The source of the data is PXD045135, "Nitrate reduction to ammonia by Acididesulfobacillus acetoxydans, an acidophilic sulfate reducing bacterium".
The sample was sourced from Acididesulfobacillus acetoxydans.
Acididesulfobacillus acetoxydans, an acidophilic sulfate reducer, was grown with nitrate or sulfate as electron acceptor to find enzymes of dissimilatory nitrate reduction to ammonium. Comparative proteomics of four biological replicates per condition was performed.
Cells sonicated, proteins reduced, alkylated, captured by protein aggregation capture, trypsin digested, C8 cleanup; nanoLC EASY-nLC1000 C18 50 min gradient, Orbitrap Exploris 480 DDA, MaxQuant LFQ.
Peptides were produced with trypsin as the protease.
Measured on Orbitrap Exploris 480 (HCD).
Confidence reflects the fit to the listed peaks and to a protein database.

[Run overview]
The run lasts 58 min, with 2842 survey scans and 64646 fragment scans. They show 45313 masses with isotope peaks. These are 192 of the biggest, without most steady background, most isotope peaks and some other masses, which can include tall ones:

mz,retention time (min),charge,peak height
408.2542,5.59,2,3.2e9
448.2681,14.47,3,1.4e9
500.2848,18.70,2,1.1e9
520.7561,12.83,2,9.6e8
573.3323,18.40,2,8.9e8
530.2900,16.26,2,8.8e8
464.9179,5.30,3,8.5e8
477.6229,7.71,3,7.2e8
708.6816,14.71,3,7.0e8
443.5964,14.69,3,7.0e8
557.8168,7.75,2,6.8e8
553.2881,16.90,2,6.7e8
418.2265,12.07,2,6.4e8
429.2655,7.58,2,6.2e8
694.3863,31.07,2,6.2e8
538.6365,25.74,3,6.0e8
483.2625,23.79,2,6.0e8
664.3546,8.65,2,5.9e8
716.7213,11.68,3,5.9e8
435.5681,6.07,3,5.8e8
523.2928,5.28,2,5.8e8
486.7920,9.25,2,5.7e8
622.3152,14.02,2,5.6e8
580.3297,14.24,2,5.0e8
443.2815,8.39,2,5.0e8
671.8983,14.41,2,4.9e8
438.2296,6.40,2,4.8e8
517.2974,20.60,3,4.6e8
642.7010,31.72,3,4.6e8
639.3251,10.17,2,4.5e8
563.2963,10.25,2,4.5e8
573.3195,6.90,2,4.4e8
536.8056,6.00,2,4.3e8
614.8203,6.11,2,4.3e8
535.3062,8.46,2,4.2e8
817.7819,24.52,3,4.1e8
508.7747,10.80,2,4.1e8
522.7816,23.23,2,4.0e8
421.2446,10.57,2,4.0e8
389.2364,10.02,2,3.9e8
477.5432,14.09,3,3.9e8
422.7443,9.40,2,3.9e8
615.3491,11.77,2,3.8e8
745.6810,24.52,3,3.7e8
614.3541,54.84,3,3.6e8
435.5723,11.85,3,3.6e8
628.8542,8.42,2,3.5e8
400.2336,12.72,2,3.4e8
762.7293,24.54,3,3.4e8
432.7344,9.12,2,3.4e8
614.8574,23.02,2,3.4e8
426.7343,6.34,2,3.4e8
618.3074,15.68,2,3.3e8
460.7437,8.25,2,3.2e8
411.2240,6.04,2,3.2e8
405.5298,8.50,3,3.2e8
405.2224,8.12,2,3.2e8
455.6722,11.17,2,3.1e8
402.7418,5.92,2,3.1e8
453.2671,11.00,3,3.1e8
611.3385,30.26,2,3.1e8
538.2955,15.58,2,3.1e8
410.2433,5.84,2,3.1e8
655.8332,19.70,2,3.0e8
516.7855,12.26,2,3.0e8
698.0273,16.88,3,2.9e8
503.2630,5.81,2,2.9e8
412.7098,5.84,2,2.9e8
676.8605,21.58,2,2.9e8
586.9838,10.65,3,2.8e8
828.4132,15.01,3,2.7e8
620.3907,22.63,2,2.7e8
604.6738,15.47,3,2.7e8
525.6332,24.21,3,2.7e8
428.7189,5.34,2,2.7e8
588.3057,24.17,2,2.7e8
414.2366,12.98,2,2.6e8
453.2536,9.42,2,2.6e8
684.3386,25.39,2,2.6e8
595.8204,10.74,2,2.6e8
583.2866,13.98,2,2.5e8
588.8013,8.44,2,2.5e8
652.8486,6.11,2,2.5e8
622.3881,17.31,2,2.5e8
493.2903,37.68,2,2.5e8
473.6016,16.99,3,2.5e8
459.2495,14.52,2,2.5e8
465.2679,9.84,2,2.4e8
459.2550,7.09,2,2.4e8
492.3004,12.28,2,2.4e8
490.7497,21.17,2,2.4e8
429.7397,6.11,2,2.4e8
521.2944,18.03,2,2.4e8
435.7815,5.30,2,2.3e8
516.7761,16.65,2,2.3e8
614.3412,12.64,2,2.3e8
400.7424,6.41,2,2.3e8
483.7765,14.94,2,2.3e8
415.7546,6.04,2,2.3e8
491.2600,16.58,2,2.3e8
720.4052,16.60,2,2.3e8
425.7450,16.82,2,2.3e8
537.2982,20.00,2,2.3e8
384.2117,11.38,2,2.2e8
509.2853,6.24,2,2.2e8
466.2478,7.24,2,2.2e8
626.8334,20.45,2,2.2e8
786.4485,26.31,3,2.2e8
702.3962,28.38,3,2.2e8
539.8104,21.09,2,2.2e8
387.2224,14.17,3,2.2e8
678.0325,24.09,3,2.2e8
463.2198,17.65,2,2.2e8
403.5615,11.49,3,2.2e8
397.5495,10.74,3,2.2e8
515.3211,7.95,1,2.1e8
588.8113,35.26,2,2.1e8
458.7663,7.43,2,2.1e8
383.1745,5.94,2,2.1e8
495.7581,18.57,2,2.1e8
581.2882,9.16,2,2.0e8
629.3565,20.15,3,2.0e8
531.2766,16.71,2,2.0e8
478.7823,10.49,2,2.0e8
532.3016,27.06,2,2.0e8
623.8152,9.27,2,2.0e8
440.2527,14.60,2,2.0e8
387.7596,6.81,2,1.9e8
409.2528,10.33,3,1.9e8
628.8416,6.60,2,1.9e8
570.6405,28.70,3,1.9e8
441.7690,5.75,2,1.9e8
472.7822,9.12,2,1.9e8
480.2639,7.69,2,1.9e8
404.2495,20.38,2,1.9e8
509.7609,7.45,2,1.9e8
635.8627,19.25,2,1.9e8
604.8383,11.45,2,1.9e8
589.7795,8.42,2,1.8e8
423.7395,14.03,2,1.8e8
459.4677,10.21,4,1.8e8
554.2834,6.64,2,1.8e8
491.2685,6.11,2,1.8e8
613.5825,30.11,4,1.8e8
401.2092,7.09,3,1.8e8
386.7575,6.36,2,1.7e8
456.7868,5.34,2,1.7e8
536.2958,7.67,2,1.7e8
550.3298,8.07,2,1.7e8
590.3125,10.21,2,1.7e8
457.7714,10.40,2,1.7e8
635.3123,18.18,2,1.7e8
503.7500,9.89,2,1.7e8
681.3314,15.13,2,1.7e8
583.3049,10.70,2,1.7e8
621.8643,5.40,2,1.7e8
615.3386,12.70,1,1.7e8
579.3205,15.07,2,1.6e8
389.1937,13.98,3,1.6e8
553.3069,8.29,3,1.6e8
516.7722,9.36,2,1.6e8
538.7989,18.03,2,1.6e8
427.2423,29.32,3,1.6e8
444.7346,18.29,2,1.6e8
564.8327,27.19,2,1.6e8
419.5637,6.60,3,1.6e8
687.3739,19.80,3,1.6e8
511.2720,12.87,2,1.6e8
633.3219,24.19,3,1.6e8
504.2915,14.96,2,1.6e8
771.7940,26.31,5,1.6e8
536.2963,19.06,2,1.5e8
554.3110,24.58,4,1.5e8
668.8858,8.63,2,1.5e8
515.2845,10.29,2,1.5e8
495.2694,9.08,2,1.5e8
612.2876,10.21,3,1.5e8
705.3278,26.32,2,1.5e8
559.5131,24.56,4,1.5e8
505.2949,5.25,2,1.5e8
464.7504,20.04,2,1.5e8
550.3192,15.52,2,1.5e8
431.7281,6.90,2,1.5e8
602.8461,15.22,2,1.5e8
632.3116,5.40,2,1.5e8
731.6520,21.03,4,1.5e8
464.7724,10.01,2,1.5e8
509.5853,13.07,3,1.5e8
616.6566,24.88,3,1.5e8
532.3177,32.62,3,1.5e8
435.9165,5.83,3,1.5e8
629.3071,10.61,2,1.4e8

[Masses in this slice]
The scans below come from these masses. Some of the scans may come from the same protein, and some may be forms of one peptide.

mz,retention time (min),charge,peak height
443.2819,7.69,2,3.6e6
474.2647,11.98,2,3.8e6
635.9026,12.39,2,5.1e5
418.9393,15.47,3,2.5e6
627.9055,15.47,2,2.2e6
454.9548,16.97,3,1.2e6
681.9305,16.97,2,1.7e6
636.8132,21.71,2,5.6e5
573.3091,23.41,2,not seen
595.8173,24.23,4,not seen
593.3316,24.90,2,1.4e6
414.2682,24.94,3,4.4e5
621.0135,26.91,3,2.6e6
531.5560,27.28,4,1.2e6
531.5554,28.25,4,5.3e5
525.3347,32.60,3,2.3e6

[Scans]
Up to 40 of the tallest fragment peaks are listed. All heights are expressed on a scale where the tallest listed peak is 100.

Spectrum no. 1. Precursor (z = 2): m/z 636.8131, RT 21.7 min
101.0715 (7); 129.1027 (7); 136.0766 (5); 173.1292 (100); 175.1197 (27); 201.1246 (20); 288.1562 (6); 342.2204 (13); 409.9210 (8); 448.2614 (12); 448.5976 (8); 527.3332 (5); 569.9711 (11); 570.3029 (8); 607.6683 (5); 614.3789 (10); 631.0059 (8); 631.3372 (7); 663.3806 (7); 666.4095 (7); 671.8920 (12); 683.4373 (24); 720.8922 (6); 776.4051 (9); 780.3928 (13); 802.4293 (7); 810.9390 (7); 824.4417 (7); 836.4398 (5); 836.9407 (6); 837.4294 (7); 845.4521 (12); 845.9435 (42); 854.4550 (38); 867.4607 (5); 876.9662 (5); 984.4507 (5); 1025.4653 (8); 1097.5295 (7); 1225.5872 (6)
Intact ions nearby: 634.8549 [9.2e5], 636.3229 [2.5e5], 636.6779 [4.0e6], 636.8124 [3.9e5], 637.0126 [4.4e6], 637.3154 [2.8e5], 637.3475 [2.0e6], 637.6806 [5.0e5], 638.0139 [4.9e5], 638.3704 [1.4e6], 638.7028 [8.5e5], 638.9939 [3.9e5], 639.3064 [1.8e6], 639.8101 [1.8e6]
Marked peaks:
imm. Q: 101.07
imm. Y: 136.08
y6: 780.39
Ranking:
* EYSLPHWQRG | tentative, 60%

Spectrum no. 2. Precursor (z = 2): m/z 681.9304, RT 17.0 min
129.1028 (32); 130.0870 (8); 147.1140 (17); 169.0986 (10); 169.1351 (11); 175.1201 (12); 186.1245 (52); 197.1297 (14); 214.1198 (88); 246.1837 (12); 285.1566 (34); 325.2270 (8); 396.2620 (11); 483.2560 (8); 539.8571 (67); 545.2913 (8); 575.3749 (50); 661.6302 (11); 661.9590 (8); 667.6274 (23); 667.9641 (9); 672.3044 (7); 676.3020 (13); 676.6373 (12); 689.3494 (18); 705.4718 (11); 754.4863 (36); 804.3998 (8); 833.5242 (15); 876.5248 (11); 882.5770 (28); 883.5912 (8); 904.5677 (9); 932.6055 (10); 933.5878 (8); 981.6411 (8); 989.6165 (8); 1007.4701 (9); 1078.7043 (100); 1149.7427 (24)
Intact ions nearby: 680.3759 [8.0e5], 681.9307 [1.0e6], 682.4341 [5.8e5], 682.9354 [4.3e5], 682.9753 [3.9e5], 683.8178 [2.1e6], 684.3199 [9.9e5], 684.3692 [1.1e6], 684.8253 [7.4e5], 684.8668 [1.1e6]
Marked peaks:
y1-H2O: 129.10
y1-NH3: 130.09
y1: 147.11
AP internal: 169.10
PV-CO internal: 169.14
a2: 186.12
PV internal: 197.13
b2: 214.12
y2: 246.18
b3: 285.16
PVK internal: 325.23
APVK internal: 396.26
y10 2+: 539.86
y11 2+: 575.37
y7: 754.49
b9: 876.52
y8: 882.58
y9: 981.64
b10: 989.62
y10: 1078.70
y11: 1149.74
Ranking:
* NVAPVKAPVLQVK | confident, 98%

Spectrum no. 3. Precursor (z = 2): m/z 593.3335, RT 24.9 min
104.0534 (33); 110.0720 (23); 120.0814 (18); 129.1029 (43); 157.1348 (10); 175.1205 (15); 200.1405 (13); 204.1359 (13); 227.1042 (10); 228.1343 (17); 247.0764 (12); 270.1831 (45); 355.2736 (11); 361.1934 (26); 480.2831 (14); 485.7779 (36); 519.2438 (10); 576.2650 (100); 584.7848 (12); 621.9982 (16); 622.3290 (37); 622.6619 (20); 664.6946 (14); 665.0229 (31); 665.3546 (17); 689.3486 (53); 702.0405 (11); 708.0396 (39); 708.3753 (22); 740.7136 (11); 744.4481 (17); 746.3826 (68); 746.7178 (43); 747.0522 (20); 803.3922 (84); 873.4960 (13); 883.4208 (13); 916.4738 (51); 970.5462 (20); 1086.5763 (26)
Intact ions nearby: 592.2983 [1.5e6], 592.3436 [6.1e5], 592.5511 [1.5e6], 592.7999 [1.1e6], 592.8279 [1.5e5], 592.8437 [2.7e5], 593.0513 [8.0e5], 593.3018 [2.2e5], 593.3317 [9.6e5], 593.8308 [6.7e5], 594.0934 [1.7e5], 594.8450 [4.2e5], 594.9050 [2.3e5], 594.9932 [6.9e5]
Marked peaks:
a2: 129.10
LN-CO internal: 200.14
y2: 204.14
LN internal: 228.13
b3: 270.18
b5-NH3: 480.28
y5: 519.24
y6: 576.27
y7: 689.35
y8: 803.39
y9: 916.47
y11: 1086.58
Ranking:
* VGLLNIGGEEGK | confident, 99%

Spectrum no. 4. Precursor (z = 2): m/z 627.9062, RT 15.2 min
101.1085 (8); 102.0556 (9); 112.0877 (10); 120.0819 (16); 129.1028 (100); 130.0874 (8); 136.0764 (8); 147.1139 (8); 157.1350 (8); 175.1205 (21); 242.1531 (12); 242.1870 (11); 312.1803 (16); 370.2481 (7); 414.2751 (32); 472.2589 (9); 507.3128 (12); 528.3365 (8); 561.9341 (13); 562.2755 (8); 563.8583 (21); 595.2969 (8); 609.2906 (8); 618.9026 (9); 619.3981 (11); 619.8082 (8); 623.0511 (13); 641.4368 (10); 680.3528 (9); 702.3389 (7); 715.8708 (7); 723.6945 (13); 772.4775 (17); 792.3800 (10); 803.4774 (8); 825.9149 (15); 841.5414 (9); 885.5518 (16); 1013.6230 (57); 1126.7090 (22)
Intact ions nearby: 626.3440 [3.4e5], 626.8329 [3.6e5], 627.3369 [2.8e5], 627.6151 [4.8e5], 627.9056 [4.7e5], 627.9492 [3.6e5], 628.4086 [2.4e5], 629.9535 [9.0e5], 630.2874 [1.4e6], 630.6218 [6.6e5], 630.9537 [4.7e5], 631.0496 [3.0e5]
Marked peaks:
a1: 101.11
y1-H2O: 129.10
y1-NH3: 130.09
y1: 147.11
LGA internal: 242.15
b2: 242.19
b4: 370.25
y4: 414.28
y10 2+: 507.31
y11 2+: 563.86
prec-H2O 2+: 618.90
prec-NH3 2+: 619.40
y6: 641.44
y7: 772.48
b8: 841.54
y8: 885.55
y10: 1013.62
y11: 1126.71
Ranking:
* KLGALMVKPGLK | confident, 99%

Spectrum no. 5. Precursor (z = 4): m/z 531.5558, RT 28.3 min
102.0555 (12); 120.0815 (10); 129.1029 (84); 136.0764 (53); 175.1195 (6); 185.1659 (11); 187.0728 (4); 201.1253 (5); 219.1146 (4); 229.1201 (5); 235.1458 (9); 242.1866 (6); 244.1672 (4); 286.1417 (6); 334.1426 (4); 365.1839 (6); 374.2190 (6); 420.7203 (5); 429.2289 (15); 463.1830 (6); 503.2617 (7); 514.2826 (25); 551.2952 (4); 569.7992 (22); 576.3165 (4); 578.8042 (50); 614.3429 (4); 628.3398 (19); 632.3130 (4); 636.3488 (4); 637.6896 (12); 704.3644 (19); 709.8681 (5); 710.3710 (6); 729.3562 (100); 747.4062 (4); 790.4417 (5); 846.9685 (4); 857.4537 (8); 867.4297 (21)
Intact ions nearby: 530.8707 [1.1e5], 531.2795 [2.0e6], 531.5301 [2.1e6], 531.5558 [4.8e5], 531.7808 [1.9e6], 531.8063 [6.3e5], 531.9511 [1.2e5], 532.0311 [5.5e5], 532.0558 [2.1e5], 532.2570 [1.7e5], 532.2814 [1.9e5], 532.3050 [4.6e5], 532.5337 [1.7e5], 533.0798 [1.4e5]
Marked peaks:
imm. E: 102.06
imm. F: 120.08
y1: 175.12
a2: 185.17
y5: 576.32
y17 3+: 637.69
y13 2+: 747.41
y7: 790.44
y15 2+: 846.97
Ranking:
* LVAFAKDFAEKITLSKGER | fairly confident, 90%

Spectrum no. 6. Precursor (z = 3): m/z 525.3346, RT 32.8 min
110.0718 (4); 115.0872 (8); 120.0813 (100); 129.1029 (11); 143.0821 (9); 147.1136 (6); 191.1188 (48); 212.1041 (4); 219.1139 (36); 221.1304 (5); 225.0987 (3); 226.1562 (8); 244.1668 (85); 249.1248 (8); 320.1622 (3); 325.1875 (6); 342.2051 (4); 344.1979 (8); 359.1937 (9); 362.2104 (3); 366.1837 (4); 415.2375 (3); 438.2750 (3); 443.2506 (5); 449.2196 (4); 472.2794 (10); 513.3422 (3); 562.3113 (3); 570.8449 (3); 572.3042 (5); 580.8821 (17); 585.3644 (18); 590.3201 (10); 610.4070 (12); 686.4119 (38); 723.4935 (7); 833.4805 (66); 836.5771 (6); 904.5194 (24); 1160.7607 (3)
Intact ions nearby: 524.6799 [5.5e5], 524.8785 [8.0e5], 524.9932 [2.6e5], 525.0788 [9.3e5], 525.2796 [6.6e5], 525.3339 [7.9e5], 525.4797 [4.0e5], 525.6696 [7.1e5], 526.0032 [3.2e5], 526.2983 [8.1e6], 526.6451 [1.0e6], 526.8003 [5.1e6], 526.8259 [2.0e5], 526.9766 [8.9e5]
Marked peaks:
a2: 115.09
b2: 143.08
LPN internal: 325.19
LPNL internal: 438.28
y10 2+: 580.88
y5: 610.41
y6: 723.49
y7: 836.58
y10: 1160.76
Ranking:
* AAASLPNLLLPKLPR | fairly confident, 90%
Looks chimeric with: FAFTLIDPK (2+, m/z 526.30): y1 147.11, b2 219.11, y2 244.17, y3 359.19, b3 366.18, y4 472.28, y5 585.36, y6 686.41, y7 833.48, y8 904.52

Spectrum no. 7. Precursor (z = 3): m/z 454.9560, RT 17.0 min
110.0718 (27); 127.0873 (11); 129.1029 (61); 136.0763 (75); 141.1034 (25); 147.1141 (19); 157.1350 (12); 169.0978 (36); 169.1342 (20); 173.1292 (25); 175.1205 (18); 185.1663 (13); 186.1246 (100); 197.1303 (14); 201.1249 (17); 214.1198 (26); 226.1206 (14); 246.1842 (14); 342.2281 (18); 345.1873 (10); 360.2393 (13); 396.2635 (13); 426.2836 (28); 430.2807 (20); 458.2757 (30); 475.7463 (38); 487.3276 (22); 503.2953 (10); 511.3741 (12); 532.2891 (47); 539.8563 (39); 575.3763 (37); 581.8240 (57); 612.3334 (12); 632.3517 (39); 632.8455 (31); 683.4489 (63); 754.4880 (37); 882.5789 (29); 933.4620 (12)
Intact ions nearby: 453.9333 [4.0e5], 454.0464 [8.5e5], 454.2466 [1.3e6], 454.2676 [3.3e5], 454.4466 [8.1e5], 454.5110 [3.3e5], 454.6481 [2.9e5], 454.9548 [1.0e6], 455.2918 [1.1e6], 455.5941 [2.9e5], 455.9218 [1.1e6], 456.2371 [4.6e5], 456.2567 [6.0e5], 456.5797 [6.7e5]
The same neutral mass as scan 2, at another charge and at about the same time. Recurring here: that scan's b2, y1, y2, y7, y8, y10 2+ and y11 2+.
Marked peaks:
y1-H2O: 129.10
y1: 147.11
a2: 186.12
b2: 214.12
y2: 246.18
y6 2+: 342.23
y10 3+: 360.24
APVK internal: 396.26
y4: 487.33
y10 2+: 539.86
y11 2+: 575.38
y6: 683.45
y7: 754.49
y8: 882.58
Ranking:
* NVAPVKAPVLQVK | confident, 99%

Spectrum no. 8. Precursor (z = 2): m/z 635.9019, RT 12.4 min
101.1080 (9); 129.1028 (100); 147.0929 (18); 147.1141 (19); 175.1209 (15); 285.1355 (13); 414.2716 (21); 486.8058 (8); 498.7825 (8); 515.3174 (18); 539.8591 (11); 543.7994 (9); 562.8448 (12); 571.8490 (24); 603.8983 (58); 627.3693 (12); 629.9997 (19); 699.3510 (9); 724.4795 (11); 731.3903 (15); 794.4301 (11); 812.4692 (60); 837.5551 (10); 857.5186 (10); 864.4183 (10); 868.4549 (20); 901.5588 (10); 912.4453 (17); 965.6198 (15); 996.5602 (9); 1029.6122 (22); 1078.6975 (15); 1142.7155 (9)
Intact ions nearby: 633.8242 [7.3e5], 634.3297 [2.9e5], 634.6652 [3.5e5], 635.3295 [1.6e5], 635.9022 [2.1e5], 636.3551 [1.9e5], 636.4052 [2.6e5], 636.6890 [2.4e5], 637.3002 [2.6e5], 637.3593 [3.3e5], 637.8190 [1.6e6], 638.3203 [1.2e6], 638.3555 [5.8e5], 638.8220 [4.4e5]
Compared with scan 4, the neutral mass is about 15.99 Da heavier. Shared peaks include scan 4's y1 and y4. Moved by the same mass, divided by the ion's charge: scan 4's b8 to 857.52, y8 to 901.56, y10 to 1029.61, y10 2+ to 515.32, y11 to 1142.72.
Marked peaks:
a1: 101.11
y1-H2O: 129.10
y1: 147.11
y4: 414.27
y9 2+: 486.81
y10 2+: 515.32
b11 2+: 562.84
y11 2+: 571.85
prec-CH4SO 2+: 603.90
y8-CH4SO: 837.56
b8: 857.52
y8: 901.56
y10-CH4SO: 965.62
y10: 1029.61
y11-CH4SO: 1078.70
y11: 1142.72
Ranking:
* KLGALM[Oxidation]VKPGLK | confident, 99%

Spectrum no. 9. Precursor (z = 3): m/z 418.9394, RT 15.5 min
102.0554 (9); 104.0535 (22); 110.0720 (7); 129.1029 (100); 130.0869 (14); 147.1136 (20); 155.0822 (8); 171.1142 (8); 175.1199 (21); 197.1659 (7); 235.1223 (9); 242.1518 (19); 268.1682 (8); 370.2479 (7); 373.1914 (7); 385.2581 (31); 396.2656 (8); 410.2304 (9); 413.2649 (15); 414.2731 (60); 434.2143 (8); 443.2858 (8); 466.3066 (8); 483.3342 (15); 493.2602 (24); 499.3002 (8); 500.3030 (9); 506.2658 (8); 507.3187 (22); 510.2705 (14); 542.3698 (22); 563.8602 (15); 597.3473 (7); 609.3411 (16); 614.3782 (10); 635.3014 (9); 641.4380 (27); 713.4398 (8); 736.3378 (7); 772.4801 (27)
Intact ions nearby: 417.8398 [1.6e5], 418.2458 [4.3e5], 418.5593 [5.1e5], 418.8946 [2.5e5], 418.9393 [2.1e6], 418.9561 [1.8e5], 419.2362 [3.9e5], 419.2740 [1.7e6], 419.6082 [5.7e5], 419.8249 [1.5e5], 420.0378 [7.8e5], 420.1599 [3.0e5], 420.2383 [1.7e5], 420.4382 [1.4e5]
Same neutral mass as scan 4, at another charge and at about the same time. The peaks in common include scan 4's b4, y1, y4, y6, y7, y10 2+ and y11 2+.
Marked peaks:
imm. M: 104.05
y1-H2O: 129.10
y1-NH3: 130.09
y1: 147.11
PG internal: 155.08
LG internal: 171.11
LGA internal: 242.15
PGL internal: 268.17
b4: 370.25
GALM internal: 373.19
y4-H2O: 396.27
prec-NH3 3+: 413.26
y4: 414.27
y8 2+: 443.29
b5-NH3: 466.31
b5: 483.33
y10 2+: 507.32
y5: 542.37
y11 2+: 563.86
b6-NH3: 597.35
b6: 614.38
y6: 641.44
b7: 713.44
y7: 772.48
Ranking:
* KLGALMVKPGLK | confident, 99%

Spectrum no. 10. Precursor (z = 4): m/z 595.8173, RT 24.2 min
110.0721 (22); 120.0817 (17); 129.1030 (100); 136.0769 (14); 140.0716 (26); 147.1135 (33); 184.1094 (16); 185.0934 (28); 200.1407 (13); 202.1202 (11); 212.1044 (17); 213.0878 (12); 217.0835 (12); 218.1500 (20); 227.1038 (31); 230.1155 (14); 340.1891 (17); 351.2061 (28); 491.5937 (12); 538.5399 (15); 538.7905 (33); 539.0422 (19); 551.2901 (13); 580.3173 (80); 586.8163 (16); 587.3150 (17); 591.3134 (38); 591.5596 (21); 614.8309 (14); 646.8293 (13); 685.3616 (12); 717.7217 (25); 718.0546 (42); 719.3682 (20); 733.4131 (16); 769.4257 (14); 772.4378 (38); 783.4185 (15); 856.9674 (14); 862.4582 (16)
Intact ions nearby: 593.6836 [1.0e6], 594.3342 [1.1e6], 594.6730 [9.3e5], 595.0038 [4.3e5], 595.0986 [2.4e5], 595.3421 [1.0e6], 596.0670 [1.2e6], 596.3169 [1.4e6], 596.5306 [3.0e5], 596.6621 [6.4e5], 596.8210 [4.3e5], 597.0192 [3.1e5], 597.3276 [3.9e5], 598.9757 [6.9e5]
Marked peaks:
imm. H: 110.07
imm. F: 120.08
y1-H2O: 129.10
imm. Y: 136.08
y1: 147.11
PS internal: 185.09
y2-H2O: 200.14
a2: 202.12
b2-H2O: 212.10
b2-NH3: 213.09
y2: 218.15
PE internal: 227.10
b2: 230.12
PEI internal: 340.19
y19 4+: 538.54
y19 4+ M+1: 538.79
y19 4+ M+2: 539.04
b5-H2O: 551.29
y11 2+: 580.32
prec-H2O 4+: 591.31
prec-NH3 4+: 591.56
y18 3+: 685.36
y19 3+: 717.72
y19 3+ M+1: 718.05
y13 2+: 719.37
y7: 733.41
y14 2+: 783.42
y8: 862.46
Ranking:
* QTPEIVFKYDPSIEHGAHIAK | fairly confident, 90%

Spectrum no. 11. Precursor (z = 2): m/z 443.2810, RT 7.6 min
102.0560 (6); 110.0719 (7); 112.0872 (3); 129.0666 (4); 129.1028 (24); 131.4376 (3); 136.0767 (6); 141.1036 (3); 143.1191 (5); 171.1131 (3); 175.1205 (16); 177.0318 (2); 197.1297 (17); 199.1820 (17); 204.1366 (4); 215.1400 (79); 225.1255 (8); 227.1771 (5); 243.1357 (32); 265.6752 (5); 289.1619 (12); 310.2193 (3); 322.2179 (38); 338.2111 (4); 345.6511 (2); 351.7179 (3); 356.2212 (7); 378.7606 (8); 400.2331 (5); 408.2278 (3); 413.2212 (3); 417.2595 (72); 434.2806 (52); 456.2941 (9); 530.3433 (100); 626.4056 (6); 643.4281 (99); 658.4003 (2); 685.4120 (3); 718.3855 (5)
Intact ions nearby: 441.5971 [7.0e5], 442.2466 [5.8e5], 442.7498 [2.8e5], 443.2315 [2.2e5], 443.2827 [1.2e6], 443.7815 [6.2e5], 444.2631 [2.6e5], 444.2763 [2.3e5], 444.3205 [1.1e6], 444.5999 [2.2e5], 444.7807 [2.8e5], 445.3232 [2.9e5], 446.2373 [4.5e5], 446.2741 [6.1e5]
Marked peaks:
a1: 102.06
imm. R-NH3: 112.09
y1: 175.12
II-CO internal: 199.18
a2: 215.14
b2-H2O: 225.13
II internal: 227.18
b2: 243.14
y4 2+: 265.68
y2: 289.16
y5 2+: 322.22
b3-H2O: 338.21
b3: 356.22
y6 2+: 378.76
y3-NH3: 400.23
y3: 417.26
prec-H2O 2+: 434.28
y4: 530.34
y5-NH3: 626.41
y5: 643.43
Ranking:
* EIIIKNR | confident, 99%

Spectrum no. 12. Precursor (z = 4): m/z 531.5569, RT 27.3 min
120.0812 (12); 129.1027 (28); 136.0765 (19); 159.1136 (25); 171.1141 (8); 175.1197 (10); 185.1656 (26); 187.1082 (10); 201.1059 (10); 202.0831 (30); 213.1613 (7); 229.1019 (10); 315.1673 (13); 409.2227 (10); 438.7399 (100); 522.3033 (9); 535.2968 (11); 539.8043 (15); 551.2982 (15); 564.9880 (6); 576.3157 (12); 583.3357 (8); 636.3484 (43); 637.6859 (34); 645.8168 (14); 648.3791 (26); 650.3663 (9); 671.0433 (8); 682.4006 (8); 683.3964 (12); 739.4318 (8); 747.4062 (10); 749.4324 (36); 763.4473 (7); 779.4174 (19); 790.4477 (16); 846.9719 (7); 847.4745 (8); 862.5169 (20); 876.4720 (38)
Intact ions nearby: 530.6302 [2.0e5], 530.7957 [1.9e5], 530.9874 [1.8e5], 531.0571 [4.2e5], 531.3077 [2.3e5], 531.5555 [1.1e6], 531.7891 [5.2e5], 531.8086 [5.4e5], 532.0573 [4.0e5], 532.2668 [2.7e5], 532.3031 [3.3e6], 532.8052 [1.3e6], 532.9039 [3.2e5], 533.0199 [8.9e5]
The same precursor as scan 5. Recurring here: that scan's y1, y5, y7, y13 2+, y15 2+ and y17 3+.
Marked peaks:
imm. F: 120.08
y1: 175.12
a2: 185.17
b2: 213.16
y15 3+: 564.99
y5: 576.32
y17 3+: 637.69
b18 3+: 650.37
y13 2+: 747.41
y7: 790.45
y15 2+: 846.97
y15 2+ M+1: 847.47
Ranking:
* LVAFAKDFAEKITLSKGER | fairly confident, 90%
Looks chimeric with: SNLLNLAYR (2+, m/z 532.30): b2 202.08, b3 315.17, y3 409.22, y4 522.30, y5 636.35, y6 749.43, y7 862.52

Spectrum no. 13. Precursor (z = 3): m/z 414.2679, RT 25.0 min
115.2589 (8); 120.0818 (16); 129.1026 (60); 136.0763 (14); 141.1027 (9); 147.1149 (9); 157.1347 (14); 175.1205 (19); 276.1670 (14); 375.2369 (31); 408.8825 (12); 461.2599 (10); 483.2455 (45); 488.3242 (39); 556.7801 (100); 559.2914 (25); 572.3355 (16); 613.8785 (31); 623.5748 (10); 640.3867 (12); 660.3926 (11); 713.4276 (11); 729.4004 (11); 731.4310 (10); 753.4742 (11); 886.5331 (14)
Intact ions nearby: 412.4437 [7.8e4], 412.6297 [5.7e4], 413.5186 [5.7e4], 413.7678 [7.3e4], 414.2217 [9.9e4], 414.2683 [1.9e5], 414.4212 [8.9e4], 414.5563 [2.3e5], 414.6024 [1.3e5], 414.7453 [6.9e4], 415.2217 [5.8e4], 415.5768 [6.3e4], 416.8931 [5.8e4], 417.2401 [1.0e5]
Marked peaks:
y1: 175.12
y2: 276.17
y3: 375.24
y4: 488.32
b6: 640.39
b7: 753.47
y8: 886.53
Ranking:
* LLKPMGILVTR | confident, 99%

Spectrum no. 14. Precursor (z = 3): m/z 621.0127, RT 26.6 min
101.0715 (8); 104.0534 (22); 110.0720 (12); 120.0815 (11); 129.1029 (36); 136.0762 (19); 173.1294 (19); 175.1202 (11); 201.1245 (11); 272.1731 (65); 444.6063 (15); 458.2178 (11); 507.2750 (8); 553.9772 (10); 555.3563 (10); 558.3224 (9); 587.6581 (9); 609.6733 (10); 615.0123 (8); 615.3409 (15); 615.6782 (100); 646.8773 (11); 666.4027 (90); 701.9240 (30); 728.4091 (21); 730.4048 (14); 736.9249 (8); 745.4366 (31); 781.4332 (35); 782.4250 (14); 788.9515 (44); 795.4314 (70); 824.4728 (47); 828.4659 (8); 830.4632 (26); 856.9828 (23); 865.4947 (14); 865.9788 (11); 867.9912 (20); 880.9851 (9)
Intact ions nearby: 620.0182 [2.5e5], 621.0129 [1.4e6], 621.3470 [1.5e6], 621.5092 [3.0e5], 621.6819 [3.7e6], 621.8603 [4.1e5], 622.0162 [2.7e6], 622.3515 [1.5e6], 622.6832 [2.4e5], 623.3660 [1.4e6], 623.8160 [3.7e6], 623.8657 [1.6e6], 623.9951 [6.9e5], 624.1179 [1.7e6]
Marked peaks:
imm. M: 104.05
imm. Y: 136.08
y1: 175.12
y2: 272.17
y9 2+: 555.36
y14 3+: 558.32
prec-H2O 3+: 615.01
prec-NH3 3+: 615.34
y11-NH3 2+: 646.88
y12-NH3 2+: 728.41
y12 2+: 736.92
b14 2+: 795.43
y14-NH3 2+: 828.47
y15-NH3 2+: 856.98
y15 2+: 865.49
Ranking:
* MGSIYAERILGLREPR | fairly confident, 90%

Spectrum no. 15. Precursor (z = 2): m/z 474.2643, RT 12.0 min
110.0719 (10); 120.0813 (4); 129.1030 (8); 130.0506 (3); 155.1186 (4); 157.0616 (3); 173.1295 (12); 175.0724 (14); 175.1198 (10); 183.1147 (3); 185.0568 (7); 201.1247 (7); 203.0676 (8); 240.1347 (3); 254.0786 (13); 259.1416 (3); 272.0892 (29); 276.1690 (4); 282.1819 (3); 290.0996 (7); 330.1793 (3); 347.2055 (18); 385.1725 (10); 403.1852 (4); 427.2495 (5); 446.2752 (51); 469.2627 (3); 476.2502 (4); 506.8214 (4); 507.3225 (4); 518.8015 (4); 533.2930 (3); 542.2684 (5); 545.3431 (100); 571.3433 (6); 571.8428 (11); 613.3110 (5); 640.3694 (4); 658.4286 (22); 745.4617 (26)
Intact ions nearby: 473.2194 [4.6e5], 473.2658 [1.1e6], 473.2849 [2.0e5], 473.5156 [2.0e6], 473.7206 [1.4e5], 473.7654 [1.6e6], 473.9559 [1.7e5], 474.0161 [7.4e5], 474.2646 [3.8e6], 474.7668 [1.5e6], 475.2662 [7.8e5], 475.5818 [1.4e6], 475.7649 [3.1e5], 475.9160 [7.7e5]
Marked peaks:
SI-CO internal: 173.13
a2: 175.07
y1: 175.12
SI-H2O internal: 183.11
b2-H2O: 185.06
SI internal: 201.12
b2: 203.07
y2-NH3: 259.14
b3-H2O: 272.09
y2: 276.17
b3: 290.10
y3-NH3: 330.18
y3: 347.21
b4-H2O: 385.17
b4: 403.19
y4: 446.28
y5: 545.34
y6: 658.43
y7: 745.46
Ranking:
* DSSIVVATR | confident, 99%

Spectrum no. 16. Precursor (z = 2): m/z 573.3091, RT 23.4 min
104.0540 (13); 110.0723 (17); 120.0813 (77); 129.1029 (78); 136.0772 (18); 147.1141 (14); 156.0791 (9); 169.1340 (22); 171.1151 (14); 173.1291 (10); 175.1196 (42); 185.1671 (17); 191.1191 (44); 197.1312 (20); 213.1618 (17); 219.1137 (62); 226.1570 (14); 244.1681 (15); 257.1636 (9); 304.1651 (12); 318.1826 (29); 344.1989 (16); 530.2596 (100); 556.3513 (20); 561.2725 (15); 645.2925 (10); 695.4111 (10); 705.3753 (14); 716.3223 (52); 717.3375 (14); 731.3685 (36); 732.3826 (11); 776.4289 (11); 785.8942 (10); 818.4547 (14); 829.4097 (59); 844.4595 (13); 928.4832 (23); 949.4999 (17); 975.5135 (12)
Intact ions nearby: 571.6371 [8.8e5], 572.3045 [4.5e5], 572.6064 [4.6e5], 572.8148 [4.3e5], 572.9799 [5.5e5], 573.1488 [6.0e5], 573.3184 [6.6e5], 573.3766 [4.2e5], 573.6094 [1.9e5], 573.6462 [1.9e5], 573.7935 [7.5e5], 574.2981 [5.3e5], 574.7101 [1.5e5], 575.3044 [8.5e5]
Marked peaks:
imm. M: 104.05
b2: 171.12
y1: 175.12
y2: 304.17
y5: 561.27
y7: 731.37
y8: 844.46
y9: 975.51
Ranking:
* AVMLGLGEAER | fairly confident, 90%

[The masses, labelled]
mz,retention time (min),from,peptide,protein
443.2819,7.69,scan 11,EIIIKNR,Phosphocarrier protein HPr (A0A8S0XYL3)
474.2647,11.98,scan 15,DSSIVVATR,plsX
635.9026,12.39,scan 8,KLGALM[Oxidation]VKPGLK,plsX
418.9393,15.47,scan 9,KLGALMVKPGLK,plsX
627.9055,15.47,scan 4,KLGALMVKPGLK,plsX
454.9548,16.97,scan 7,NVAPVKAPVLQVK,4-hydroxybenzoate decarboxylase subunit C (A0A8S0WPC2)
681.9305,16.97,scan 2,NVAPVKAPVLQVK,4-hydroxybenzoate decarboxylase subunit C (A0A8S0WPC2)
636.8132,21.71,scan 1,EYSLPHWQRG (uncertain),"4-hydroxybenzoate decarboxylase subunit C (A0A8S0WPC2), if the peptide is right"
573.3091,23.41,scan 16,AVMLGLGEAER,4-hydroxybenzoate decarboxylase subunit C (A0A8S0WPC2)
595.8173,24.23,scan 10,QTPEIVFKYDPSIEHGAHIAK,rbfA
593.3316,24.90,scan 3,VGLLNIGGEEGK,plsX
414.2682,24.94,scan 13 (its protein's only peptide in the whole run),LLKPMGILVTR,recR (rests on one peptide)
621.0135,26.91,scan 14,MGSIYAERILGLREPR,plsX
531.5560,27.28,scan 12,LVAFAKDFAEKITLSKGER,Phosphocarrier protein HPr (A0A8S0XYL3)
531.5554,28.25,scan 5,LVAFAKDFAEKITLSKGER,Phosphocarrier protein HPr (A0A8S0XYL3)
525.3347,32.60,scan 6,AAASLPNLLLPKLPR,4-hydroxybenzoate decarboxylase subunit C (A0A8S0WPC2)

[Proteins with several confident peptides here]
- Scans 2, 6, 7 and 16: 3 peptides of 4-hydroxybenzoate decarboxylase subunit C (DEACI_2493, A0A8S0WPC2). These scans cover residues 84-98, 116-128 and 440-450 of its 595 residues. Scan 1 may belong here too.
- Scans 3, 4, 8, 9, 14 and 15: 4 peptides of Phosphate acyltransferase (plsX, A0A8S0X0R7). These scans cover residues 79-87, 158-185 and 257-268 of its 331 residues.
- Scans 5, 11 and 12: 2 peptides of Phosphocarrier protein HPr (DEACI_2011, A0A8S0XYL3). These scans cover residues 4-10 and 21-39 of its 89 residues.